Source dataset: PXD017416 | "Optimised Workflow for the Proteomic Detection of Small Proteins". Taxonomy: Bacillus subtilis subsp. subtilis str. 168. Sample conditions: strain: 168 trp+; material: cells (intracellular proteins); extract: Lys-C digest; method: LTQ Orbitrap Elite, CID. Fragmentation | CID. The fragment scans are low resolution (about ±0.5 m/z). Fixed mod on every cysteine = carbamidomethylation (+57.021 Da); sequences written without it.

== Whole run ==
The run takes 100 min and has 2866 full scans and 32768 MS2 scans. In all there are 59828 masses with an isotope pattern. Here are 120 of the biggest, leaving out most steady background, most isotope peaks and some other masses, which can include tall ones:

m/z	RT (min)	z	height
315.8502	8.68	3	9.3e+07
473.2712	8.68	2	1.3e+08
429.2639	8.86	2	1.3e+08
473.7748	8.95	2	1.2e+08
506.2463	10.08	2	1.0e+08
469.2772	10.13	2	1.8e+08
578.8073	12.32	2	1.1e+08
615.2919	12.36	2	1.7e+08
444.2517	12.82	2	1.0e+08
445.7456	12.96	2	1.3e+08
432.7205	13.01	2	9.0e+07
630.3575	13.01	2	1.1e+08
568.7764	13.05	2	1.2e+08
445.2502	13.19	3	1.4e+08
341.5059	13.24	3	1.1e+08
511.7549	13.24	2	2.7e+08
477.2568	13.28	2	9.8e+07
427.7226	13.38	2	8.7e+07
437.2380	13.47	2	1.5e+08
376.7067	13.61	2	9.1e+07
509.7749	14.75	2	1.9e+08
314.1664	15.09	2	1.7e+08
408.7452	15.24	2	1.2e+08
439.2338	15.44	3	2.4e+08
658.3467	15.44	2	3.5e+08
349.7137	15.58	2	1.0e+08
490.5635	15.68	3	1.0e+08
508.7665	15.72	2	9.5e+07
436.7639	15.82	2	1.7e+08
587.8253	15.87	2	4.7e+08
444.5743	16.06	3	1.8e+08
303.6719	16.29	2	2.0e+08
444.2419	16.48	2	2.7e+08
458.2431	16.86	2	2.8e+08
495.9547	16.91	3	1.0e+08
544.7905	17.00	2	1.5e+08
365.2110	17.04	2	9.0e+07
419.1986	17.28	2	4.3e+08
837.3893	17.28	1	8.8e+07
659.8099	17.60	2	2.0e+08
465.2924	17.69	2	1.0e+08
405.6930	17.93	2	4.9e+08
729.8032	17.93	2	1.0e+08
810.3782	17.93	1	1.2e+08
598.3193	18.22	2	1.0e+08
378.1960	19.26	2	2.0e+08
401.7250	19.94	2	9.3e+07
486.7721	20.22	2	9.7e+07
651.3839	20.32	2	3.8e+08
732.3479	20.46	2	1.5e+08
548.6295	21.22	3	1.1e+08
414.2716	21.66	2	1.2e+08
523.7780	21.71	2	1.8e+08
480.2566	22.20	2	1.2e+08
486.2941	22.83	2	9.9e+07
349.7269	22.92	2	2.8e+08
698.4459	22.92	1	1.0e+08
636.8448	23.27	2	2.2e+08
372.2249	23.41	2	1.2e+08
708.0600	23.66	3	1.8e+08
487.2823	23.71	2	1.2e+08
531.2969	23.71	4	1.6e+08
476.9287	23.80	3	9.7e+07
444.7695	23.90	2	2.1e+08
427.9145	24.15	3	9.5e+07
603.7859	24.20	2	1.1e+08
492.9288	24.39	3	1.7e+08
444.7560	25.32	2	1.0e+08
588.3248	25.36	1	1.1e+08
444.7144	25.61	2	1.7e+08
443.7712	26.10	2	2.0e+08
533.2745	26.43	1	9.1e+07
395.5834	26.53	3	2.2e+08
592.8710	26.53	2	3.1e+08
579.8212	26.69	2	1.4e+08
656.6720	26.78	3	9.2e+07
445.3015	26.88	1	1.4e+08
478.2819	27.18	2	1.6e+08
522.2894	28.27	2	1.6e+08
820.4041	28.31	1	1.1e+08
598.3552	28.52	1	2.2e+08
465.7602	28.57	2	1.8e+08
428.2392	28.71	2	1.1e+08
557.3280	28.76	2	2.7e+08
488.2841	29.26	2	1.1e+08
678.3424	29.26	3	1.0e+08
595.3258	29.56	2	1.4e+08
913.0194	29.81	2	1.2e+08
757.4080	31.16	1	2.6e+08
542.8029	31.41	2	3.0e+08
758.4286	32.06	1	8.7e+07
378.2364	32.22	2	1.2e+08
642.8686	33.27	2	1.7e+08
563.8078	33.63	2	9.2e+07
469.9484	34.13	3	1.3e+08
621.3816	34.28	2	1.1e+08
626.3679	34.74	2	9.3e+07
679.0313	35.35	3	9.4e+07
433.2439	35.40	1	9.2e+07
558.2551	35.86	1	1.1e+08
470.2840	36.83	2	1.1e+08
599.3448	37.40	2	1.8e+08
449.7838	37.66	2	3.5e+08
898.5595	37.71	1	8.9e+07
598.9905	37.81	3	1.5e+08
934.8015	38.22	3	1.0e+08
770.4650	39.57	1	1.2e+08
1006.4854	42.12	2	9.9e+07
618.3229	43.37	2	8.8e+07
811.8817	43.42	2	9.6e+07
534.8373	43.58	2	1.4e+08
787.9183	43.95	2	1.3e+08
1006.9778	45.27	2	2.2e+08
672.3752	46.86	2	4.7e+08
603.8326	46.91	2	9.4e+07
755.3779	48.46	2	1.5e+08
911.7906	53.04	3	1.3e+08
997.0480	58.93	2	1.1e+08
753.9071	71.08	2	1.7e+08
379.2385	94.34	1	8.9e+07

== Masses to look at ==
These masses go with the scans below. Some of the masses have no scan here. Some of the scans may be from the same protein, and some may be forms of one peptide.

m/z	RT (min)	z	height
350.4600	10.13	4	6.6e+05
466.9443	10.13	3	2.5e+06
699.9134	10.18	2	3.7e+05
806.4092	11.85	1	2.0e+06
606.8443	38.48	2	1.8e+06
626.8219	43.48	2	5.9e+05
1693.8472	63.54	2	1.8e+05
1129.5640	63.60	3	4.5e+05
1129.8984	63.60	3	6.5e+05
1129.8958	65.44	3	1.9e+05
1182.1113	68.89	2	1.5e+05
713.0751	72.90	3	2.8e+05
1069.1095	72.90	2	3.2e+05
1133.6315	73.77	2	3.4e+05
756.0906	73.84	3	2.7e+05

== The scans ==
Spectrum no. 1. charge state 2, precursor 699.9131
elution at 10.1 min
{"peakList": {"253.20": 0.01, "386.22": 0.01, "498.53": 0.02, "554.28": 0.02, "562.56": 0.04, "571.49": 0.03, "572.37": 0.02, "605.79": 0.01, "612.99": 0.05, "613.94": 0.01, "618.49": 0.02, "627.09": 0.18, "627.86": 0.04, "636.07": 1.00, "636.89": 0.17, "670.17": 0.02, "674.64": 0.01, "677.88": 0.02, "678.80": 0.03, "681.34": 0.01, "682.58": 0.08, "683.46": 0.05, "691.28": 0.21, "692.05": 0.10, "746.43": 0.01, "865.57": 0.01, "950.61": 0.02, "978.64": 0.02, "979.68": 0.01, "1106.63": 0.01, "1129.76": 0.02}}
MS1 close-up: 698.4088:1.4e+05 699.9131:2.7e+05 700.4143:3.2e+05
Putative peptide: LRNLRTGAIQEK - 0.90
Peaks accounted for: 627.09 is b11++, 562.56 is b10++, 571.49 is y5-NH3, 978.64 is b9-NH3, 979.68 is b9-NH3 M+1

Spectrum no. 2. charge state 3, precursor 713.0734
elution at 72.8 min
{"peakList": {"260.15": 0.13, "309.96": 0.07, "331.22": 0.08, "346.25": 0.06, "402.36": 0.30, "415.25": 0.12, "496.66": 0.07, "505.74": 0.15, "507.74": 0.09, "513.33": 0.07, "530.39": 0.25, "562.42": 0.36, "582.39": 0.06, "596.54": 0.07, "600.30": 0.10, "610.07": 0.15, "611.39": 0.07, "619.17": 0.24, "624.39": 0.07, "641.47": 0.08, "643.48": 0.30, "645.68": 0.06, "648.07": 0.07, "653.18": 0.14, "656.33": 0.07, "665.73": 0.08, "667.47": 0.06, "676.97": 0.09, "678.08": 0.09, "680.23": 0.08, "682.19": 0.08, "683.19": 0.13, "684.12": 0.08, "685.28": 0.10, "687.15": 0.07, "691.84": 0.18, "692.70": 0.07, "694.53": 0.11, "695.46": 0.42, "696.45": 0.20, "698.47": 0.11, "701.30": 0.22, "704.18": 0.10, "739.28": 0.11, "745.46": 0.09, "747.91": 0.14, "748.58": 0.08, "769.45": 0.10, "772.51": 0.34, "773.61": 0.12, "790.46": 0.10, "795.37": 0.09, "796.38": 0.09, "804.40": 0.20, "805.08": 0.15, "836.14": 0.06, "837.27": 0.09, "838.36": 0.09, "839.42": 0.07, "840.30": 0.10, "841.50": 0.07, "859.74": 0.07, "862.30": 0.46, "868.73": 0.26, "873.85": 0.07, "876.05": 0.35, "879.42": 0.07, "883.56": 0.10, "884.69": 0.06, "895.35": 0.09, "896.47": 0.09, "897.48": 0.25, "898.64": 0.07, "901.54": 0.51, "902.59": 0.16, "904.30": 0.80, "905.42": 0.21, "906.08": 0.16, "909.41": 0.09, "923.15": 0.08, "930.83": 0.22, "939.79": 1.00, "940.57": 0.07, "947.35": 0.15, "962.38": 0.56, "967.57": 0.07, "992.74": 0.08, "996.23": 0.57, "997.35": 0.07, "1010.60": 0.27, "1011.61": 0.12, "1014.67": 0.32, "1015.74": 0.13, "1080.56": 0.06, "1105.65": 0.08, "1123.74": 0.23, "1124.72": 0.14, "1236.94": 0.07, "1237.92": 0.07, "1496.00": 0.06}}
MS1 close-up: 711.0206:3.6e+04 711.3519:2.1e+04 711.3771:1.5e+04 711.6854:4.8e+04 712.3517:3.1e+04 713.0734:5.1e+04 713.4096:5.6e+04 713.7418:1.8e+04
Putative peptide: ITLSPEGAQLLLEEIQAALK - 0.99
Peaks accounted for: 939.79 is b18++, 904.30 is b17++, 996.23 is b19++, 962.38 is y18++, 901.54 is y8, 862.30 is y16++, 562.42 is b11++, 772.51 is y7, 1014.67 is y9, 402.36 is y4, 643.48 is y6, 1010.60 is b10, 868.73 is b16++, 897.48 is b9, 530.39 is y5, 619.17 is b12++, 1123.74 is b11, 902.59 is y8 M+1, 505.74 is b10++, 610.07 is b12-H2O++, 1124.72 is b11 M+1, 747.91 is b14++, 260.15 is y2, 1015.74 is y9 M+1, 773.61 is y7 M+1, 415.25 is b4, 1011.61 is b10 M+1, 698.47 is b7, 883.56 is y8-H2O, 685.28 is y12++, 769.45 is b8, 641.47 is b6, 331.22 is y3, 1105.65 is b11-H2O, 898.64 is b9 M+1, 513.33 is y5-NH3, 879.42 is b9-H2O, 884.69 is y8-H2O M+1

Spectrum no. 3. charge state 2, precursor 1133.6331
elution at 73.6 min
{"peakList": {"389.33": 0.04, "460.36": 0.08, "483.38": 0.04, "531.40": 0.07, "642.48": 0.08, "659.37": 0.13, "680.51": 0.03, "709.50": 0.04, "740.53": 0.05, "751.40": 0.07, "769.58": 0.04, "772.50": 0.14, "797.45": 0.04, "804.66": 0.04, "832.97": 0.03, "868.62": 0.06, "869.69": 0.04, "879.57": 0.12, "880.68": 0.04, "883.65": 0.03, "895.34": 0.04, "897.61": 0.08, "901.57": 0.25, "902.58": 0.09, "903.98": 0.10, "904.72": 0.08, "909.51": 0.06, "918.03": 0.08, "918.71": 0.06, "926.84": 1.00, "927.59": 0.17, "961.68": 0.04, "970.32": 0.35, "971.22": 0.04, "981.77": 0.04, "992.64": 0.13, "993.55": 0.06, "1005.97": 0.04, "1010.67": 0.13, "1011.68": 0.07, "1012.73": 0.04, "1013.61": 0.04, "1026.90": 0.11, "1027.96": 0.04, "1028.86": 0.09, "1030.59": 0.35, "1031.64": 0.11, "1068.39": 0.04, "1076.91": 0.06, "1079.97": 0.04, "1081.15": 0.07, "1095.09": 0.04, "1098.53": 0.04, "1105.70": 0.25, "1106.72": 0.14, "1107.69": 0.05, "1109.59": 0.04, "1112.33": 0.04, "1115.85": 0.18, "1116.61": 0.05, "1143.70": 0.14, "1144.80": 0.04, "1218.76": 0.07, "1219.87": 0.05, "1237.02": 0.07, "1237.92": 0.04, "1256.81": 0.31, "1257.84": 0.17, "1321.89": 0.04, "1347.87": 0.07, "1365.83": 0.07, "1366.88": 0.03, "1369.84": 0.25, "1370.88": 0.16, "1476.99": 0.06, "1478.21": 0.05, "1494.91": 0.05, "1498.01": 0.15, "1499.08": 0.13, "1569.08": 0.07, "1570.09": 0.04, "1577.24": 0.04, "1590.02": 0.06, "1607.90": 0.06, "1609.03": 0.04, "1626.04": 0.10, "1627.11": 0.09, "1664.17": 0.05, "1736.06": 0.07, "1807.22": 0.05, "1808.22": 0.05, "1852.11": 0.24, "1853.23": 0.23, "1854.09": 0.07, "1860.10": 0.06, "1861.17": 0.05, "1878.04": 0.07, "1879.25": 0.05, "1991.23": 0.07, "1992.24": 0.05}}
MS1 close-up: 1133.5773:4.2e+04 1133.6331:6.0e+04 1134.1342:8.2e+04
Against scan 2, this peptide measures about 129.05 Da heavier. The peaks in common include that scan's b8, b9 and b10. Shifted by that mass: scan 2's y2 to 389.33 (y3 here), y3 to 460.36 (y4 here), y4 to 531.40 (y5 here), y5 to 659.37 (y6 here), y6 to 772.50 (y7 here).
Putative peptide: ITLSPEGAQLLLEEIQAALKE - 0.99
Peaks accounted for: 926.84 is y17++, 1030.59 is y9, 970.32 is y18++, 1256.81 is y11, 1369.84 is y12, 1105.70 is b11-H2O, 901.57 is y8, 1852.11 is y17, 1853.23 is y17 M+1, 1257.84 is y11 M+1, 1370.88 is y12 M+1, 1498.01 is y13, 772.50 is y7, 1143.70 is y10, 659.37 is y6, 1499.08 is y13 M+1, 1010.67 is b10, 992.64 is b10-H2O, 879.57 is b9-H2O, 1031.64 is y9 M+1, 1026.90 is y19++, 1626.04 is y15, 1627.11 is y15 M+1, 902.58 is y8 M+1, 460.36 is y4, 642.48 is y6-NH3, 897.61 is b9, 1011.68 is b10 M+1, 1365.83 is b13, 1347.87 is b13-H2O, 1736.06 is b16, 1991.23 is b19, 751.40 is b8-H2O, 1569.08 is y14, 531.40 is y5, 1218.76 is b12-H2O, 1878.04 is b18, 1590.02 is b15-H2O, 1860.10 is b18-H2O, 1476.99 is b14-H2O, 1494.91 is b14, 1992.24 is b19 M+1, 1570.09 is y14 M+1, 1144.80 is y10 M+1, 880.68 is b9-H2O M+1, 389.33 is y3, 769.58 is b8, 883.65 is y8-H2O, 1366.88 is b13 M+1, 680.51 is b7-H2O

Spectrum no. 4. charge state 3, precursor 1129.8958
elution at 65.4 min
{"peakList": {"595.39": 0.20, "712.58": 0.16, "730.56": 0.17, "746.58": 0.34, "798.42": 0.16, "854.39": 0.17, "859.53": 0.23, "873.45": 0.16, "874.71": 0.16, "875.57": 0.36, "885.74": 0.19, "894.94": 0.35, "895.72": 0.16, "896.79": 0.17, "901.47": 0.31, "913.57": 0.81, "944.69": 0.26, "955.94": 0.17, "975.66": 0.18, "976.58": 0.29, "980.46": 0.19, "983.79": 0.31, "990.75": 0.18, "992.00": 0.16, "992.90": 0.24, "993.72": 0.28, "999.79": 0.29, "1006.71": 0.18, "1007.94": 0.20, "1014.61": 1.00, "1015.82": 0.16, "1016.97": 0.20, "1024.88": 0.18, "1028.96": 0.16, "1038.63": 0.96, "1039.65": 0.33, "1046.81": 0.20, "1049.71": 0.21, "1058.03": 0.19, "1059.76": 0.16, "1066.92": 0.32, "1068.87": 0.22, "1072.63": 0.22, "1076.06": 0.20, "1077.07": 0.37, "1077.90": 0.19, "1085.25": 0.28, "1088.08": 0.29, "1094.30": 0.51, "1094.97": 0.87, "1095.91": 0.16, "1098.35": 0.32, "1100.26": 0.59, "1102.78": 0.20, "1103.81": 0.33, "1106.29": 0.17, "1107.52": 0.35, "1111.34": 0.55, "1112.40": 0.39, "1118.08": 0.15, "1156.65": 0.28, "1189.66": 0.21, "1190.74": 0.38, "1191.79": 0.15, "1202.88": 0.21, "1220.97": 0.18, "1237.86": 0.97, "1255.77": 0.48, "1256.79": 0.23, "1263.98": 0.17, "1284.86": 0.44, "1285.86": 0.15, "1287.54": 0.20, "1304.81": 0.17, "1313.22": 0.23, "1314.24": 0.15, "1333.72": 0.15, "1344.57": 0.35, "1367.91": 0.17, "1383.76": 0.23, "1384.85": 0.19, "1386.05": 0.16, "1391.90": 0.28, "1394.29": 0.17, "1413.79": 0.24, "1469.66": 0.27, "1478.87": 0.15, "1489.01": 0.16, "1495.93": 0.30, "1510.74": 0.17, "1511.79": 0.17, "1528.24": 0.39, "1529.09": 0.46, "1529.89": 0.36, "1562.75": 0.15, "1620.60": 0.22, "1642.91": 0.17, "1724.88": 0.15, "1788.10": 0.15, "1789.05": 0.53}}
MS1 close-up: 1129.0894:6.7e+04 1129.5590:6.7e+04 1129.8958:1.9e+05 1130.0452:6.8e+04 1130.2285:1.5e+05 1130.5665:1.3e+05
Putative peptide: TETGLVVNVPFFVN[+0.9840]EGDTLVVNTSDGSYVSRA - 0.55; else TETGLVVNVPFFVNEGDTLVVN[+0.9840]TSDGSYVSRA - 0.20; else something else - 0.25
Peaks accounted for under the best match: 1237.86 is y23++, 913.57 is b9, 1255.77 is y12, 1529.09 is y29++, 1528.24 is b29++, 1344.57 is y25++, 1066.92 is b20++, 901.47 is b17-H2O++, 1156.65 is y11, 992.90 is y19++, 1256.79 is y12 M+1, 1189.66 is y22++, 1287.54 is y24++ or b12-NH3, 595.39 is y5, 854.39 is y8, 1394.29 is y26++, 1304.81 is b12, 1478.87 is b28++

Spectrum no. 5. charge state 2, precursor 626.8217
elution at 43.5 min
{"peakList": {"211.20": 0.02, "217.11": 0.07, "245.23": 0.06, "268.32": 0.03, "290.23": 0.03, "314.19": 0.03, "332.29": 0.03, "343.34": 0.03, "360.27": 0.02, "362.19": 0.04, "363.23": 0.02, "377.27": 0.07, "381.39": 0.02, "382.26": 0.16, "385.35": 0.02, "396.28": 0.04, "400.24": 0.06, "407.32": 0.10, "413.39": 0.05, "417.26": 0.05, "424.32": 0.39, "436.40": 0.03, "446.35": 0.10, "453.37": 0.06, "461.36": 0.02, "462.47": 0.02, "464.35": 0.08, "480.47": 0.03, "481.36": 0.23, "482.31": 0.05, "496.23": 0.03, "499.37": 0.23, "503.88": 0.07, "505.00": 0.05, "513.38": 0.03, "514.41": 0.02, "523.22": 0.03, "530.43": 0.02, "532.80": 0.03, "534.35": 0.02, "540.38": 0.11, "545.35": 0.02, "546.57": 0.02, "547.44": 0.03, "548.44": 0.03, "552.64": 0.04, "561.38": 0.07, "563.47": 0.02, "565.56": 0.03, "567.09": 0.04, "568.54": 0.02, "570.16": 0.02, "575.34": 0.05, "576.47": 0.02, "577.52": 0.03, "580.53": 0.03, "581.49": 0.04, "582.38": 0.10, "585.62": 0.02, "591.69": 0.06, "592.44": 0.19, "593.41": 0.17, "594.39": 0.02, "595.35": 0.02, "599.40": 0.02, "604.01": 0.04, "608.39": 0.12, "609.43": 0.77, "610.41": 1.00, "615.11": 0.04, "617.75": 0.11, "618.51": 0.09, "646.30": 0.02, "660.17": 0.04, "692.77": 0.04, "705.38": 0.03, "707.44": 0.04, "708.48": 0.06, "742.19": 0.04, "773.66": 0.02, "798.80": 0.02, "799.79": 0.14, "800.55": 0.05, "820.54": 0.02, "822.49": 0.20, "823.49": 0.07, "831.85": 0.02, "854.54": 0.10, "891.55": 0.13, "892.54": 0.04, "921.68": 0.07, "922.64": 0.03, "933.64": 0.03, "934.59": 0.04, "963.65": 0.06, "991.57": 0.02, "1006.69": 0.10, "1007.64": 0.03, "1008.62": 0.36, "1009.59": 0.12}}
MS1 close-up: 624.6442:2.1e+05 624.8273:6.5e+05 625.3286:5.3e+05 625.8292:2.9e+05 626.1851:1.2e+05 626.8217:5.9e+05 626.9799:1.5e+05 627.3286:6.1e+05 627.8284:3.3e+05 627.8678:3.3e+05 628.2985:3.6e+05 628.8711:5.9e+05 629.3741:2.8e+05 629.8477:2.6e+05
Putative peptide: MISVNDFRTGL - 0.99
Peaks accounted for: 1008.62 is y9, 822.49 is y7, 1009.59 is y9 M+1, 617.75 is precursor-H2O++, 446.35 is y4, 217.11 is a2, 823.49 is y7 M+1, 245.23 is b2, 963.65 is b8, 708.48 is y6, 332.29 is b3, 314.19 is b3-H2O, 290.23 is y3, 545.35 is b5

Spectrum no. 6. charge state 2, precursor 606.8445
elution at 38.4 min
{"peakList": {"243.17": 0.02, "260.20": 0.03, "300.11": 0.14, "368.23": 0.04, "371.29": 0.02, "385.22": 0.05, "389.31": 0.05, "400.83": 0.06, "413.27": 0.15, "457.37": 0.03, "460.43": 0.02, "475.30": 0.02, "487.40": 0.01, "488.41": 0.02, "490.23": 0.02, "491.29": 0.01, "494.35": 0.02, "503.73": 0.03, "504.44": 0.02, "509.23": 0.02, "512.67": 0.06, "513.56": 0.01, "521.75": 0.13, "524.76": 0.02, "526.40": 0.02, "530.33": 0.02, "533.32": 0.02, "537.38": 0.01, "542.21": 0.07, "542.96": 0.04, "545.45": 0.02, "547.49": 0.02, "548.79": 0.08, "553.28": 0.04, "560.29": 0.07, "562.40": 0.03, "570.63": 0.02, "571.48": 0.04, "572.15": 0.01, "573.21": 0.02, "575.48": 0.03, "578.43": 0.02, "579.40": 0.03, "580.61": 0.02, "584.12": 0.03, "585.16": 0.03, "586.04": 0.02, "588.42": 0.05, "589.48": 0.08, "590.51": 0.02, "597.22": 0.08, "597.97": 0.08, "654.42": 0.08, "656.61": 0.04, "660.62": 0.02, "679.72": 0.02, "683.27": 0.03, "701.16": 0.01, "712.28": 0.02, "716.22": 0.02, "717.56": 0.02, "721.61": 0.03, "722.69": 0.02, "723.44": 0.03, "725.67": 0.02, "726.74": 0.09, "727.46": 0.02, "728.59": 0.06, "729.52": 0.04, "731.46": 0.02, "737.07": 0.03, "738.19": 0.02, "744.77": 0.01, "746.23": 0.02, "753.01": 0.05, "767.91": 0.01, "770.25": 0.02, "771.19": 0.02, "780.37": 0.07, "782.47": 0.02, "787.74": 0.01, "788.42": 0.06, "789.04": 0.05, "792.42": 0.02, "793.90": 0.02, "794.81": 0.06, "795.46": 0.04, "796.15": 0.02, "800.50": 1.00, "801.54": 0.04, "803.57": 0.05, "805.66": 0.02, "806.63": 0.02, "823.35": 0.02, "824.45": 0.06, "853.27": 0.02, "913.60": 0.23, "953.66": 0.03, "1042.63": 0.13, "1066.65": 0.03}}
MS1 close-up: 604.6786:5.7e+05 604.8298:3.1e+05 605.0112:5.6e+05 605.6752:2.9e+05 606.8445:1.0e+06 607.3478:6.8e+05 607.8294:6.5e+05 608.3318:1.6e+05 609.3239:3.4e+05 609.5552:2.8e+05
Putative peptide: GIELPNTVELK - 0.99
Peaks accounted for: 800.50 is y7, 913.60 is y8, 413.27 is b4, 300.11 is b3, 521.75 is y9++, 1042.63 is y9, 597.97 is precursor-H2O++, 589.48 is y5, 824.45 is b8, 385.22 is a4, 389.31 is y3, 801.54 is y7 M+1, 571.48 is y5-H2O, 953.66 is b9, 1066.65 is b10, 260.20 is y2, 243.17 is y2-NH3, 371.29 is y3-H2O, 488.41 is y4, 590.51 is y5 M+1

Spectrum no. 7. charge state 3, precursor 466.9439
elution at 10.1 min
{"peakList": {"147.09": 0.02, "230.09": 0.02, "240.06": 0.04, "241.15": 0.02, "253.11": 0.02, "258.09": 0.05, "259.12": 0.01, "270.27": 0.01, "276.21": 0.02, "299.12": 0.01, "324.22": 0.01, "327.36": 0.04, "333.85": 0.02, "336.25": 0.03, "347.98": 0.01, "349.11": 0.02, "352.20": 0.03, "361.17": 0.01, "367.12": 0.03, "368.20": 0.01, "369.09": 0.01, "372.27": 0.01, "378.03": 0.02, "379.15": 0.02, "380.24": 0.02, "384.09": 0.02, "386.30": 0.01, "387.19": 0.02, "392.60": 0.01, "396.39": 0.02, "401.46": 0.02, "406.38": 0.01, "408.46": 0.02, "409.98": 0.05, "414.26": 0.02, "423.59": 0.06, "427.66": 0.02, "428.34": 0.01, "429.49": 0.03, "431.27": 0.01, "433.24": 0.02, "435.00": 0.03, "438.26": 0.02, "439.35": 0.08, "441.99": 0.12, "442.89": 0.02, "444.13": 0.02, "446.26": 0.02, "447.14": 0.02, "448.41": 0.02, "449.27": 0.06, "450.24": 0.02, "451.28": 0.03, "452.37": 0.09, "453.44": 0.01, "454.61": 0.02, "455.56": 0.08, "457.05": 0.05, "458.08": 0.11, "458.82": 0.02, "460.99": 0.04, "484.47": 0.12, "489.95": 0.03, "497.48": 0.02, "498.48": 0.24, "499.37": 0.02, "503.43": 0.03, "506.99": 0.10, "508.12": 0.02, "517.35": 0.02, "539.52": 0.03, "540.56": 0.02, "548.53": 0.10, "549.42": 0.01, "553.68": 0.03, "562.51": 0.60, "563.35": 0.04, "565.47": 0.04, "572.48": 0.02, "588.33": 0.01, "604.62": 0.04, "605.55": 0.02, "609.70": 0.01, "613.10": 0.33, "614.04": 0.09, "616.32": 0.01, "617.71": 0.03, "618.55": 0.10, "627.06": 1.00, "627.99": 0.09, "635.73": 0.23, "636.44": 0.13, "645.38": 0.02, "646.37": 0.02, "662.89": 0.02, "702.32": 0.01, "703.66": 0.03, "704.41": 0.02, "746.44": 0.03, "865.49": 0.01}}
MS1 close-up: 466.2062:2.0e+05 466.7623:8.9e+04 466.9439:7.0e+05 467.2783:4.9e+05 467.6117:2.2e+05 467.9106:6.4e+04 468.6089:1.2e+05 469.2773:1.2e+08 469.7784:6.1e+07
Putative peptide: LRNLRTGAIQEK - 0.99
Peaks accounted for: 627.06 is b11++, 562.51 is b10++, 498.48 is b9++, 636.44 is b5-NH3, 441.99 is b8++, 258.09 is y2-H2O, 565.47 is y10++, 746.44 is y7, 276.21 is y2, 147.09 is y1

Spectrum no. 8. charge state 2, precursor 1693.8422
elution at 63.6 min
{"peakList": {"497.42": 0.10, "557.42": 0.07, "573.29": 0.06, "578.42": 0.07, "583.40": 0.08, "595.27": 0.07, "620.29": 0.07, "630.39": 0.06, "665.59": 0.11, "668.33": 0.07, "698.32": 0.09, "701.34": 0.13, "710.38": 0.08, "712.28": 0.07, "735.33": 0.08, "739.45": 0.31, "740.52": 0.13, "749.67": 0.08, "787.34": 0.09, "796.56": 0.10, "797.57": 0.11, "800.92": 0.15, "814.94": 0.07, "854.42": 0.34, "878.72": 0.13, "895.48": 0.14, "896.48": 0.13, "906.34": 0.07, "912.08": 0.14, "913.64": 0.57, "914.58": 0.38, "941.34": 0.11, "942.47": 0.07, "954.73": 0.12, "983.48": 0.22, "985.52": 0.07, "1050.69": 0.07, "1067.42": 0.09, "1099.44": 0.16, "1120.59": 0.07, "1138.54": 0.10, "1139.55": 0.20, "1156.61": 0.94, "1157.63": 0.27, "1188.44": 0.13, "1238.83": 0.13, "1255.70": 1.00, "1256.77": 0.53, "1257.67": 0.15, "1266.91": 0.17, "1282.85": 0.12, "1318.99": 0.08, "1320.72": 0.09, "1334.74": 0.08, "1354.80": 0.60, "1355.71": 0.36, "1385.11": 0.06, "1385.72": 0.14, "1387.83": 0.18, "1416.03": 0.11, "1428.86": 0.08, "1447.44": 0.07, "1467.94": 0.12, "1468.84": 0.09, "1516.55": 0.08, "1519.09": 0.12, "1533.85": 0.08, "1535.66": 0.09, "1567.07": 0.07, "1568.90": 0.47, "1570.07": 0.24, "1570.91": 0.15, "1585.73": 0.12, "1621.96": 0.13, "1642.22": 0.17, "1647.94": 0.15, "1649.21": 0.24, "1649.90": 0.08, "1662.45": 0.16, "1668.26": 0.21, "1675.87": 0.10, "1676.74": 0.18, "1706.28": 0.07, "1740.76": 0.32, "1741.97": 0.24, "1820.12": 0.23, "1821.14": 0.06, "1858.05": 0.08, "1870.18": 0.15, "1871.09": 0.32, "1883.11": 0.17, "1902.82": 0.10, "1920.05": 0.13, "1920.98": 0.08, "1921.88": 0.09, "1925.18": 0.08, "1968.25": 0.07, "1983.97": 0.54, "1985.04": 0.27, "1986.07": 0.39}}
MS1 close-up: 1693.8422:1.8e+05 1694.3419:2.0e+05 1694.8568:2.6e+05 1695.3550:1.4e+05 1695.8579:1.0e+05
Putative peptide: TETGLVVNVPFFVNEGDTLVVNTSDGSYVSRA - 0.90
Peaks accounted for: 1255.70 is y12, 1156.61 is y11, 1354.80 is y13, 913.64 is b9, 1983.97 is y19, 1256.77 is y12 M+1, 1568.90 is y15, 914.58 is b9 M+1, 1355.71 is y13 M+1, 854.42 is y8, 1740.76 is y17, 739.45 is y7, 1985.04 is y19 M+1, 1570.07 is y15 M+1, 1139.55 is y11-NH3 or b11-H2O, 895.48 is b9-H2O, 740.52 is y7 M+1, 1920.05 is b18, 1467.94 is y14, 797.57 is b8-NH3, 796.56 is b8-H2O, 1138.54 is y11-H2O, 1468.84 is y14 M+1, 583.40 is b6-H2O, 1920.98 is b18 M+1, 578.42 is y5-NH3, 595.27 is y5, 573.29 is a6

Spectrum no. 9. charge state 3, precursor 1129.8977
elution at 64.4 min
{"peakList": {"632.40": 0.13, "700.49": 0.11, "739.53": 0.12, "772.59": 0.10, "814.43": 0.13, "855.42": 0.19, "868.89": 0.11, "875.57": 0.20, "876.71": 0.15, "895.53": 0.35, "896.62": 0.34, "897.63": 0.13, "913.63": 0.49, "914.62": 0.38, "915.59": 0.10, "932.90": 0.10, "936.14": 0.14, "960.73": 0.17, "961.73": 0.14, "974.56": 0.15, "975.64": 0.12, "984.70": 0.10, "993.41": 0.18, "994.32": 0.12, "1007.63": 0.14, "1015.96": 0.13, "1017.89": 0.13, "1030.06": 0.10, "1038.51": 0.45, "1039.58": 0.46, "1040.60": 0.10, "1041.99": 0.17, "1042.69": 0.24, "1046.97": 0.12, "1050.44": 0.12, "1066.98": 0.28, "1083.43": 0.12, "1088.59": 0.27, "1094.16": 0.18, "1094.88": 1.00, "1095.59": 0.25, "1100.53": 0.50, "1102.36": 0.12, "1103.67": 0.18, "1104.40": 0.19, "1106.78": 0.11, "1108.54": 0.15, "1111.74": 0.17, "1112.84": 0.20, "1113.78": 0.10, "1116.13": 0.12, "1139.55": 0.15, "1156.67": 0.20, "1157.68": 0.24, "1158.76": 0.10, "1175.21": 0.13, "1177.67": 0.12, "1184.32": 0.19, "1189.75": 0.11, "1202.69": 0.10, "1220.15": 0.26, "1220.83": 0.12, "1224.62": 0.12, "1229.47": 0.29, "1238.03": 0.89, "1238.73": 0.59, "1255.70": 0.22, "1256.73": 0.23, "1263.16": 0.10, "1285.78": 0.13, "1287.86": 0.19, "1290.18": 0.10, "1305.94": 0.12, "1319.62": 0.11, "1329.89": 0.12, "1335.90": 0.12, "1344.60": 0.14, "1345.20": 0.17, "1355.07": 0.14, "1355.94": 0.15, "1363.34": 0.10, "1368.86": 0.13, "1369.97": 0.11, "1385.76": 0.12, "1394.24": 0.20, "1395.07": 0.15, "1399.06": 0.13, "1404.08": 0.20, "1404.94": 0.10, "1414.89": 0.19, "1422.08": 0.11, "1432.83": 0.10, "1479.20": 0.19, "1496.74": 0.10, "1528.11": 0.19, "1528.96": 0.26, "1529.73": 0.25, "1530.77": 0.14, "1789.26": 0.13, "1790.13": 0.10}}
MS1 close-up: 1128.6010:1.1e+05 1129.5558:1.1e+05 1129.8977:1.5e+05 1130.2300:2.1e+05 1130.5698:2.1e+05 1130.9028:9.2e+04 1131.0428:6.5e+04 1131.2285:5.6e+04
Relative to scan 8, this peptide measures about 1.00 Da heavier. The peaks in common include that scan's b9, y7, y11 and y12.
Putative peptide: TETGLVVNVPFFVN[+0.9840]EGDTLVVNTSDGSYVSRA - 0.55; else TETGLVVNVPFFVNEGDTLVVN[+0.9840]TSDGSYVSRA - 0.05; else something else - 0.40
Peaks accounted for under the best match: 1238.03 is y23++, 913.63 is b9, 895.53 is b9-H2O, 1157.68 is b11, 1042.69 is y20++ or y10, 1255.70 is y12, 1394.24 is y26++, 1156.67 is y11, 1287.86 is y24++ or b12-NH3, 1017.89 is b19++, 739.53 is y7, 1116.13 is y21++, 700.49 is b7, 1189.75 is y22++, 1158.76 is b11 M+1

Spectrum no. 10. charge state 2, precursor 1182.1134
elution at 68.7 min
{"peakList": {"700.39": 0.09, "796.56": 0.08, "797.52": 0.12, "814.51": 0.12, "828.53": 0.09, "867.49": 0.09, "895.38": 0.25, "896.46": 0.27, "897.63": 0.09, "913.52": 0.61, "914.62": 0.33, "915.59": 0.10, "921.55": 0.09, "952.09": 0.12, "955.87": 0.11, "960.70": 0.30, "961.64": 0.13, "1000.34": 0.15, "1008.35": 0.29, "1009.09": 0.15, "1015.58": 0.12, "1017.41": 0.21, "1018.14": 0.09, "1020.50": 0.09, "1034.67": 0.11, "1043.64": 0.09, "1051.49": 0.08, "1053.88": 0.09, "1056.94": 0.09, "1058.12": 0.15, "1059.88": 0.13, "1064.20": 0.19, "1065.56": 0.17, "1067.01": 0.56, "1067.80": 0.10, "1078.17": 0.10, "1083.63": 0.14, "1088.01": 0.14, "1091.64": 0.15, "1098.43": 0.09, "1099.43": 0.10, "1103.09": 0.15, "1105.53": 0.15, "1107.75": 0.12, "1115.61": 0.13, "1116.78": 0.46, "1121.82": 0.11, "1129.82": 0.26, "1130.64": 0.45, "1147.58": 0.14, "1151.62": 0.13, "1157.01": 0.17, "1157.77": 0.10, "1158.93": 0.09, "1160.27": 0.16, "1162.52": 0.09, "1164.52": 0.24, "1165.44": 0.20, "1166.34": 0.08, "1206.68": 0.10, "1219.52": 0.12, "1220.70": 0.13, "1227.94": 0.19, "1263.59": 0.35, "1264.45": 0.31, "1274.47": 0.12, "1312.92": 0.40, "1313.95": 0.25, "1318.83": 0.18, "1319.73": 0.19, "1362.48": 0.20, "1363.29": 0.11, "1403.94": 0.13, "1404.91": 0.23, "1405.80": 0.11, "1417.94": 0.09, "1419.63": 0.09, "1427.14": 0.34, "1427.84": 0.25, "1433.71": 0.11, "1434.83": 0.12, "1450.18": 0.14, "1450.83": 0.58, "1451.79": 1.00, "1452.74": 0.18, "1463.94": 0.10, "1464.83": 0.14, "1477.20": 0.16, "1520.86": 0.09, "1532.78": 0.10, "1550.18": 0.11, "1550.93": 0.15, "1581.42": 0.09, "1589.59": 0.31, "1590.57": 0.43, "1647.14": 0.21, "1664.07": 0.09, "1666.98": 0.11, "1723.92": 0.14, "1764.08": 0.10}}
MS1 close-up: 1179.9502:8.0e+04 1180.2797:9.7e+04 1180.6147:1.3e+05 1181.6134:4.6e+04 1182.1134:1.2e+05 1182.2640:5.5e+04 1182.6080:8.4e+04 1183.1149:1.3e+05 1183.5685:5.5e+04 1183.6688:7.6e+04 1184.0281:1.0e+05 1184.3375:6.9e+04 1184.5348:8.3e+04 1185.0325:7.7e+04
Putative peptide: TETGLVVNVPFFVNEGDTLVVN - 0.75; else something else - 0.25
Peaks accounted for: 913.52 is b9, 1450.83 is y13, 914.62 is b9 M+1, 960.70 is y9, 896.46 is b9-NH3, 961.64 is y9 M+1, 1403.94 is b13, 797.52 is b8-NH3, 814.51 is b8, 1206.68 is y11, 828.53 is y8-H2O, 897.63 is b9-NH3 M+1, 1664.07 is y15, 700.39 is b7, 796.56 is b8-H2O

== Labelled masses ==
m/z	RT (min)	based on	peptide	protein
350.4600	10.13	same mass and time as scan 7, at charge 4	LRNLRTGAIQEK	efp
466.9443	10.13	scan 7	LRNLRTGAIQEK	efp
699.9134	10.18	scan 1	LRNLRTGAIQEK	efp
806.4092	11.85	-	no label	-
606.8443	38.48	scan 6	GIELPNTVELK	efp
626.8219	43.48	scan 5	MISVNDFRTGL	efp
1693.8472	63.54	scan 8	TETGLVVNVPFFVNEGDTLVVNTSDGSYVSRA	efp
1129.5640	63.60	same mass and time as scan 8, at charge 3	TETGLVVNVPFFVNEGDTLVVNTSDGSYVSRA	efp
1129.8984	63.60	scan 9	TETGLVVNVPFFVN[+0.9840]EGDTLVVNTSDGSYVSRA (uncertain)	efp, if the peptide is right
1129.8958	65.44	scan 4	TETGLVVNVPFFVN[+0.9840]EGDTLVVNTSDGSYVSRA (uncertain)	efp, if the peptide is right
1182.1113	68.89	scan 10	TETGLVVNVPFFVNEGDTLVVN (uncertain)	efp, if the peptide is right
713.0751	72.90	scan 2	ITLSPEGAQLLLEEIQAALK	abh
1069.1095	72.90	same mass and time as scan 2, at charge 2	ITLSPEGAQLLLEEIQAALK	abh
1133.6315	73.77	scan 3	ITLSPEGAQLLLEEIQAALKE	abh
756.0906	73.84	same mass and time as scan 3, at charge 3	ITLSPEGAQLLLEEIQAALKE	abh

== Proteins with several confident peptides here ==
- Scans 1, 5, 6, 7 and 8: 4 peptides of Elongation factor P (efp, P49778). These scans cover residues 1-11, 41-52, 122-132 and 154-185 of its 185 residues. Scans 4, 9 and 10 may belong here too.
- Scans 2 and 3: 2 peptides of Putative transition state regulator Abh (abh, P39758). These scans cover residues 72-92 of its 92 residues.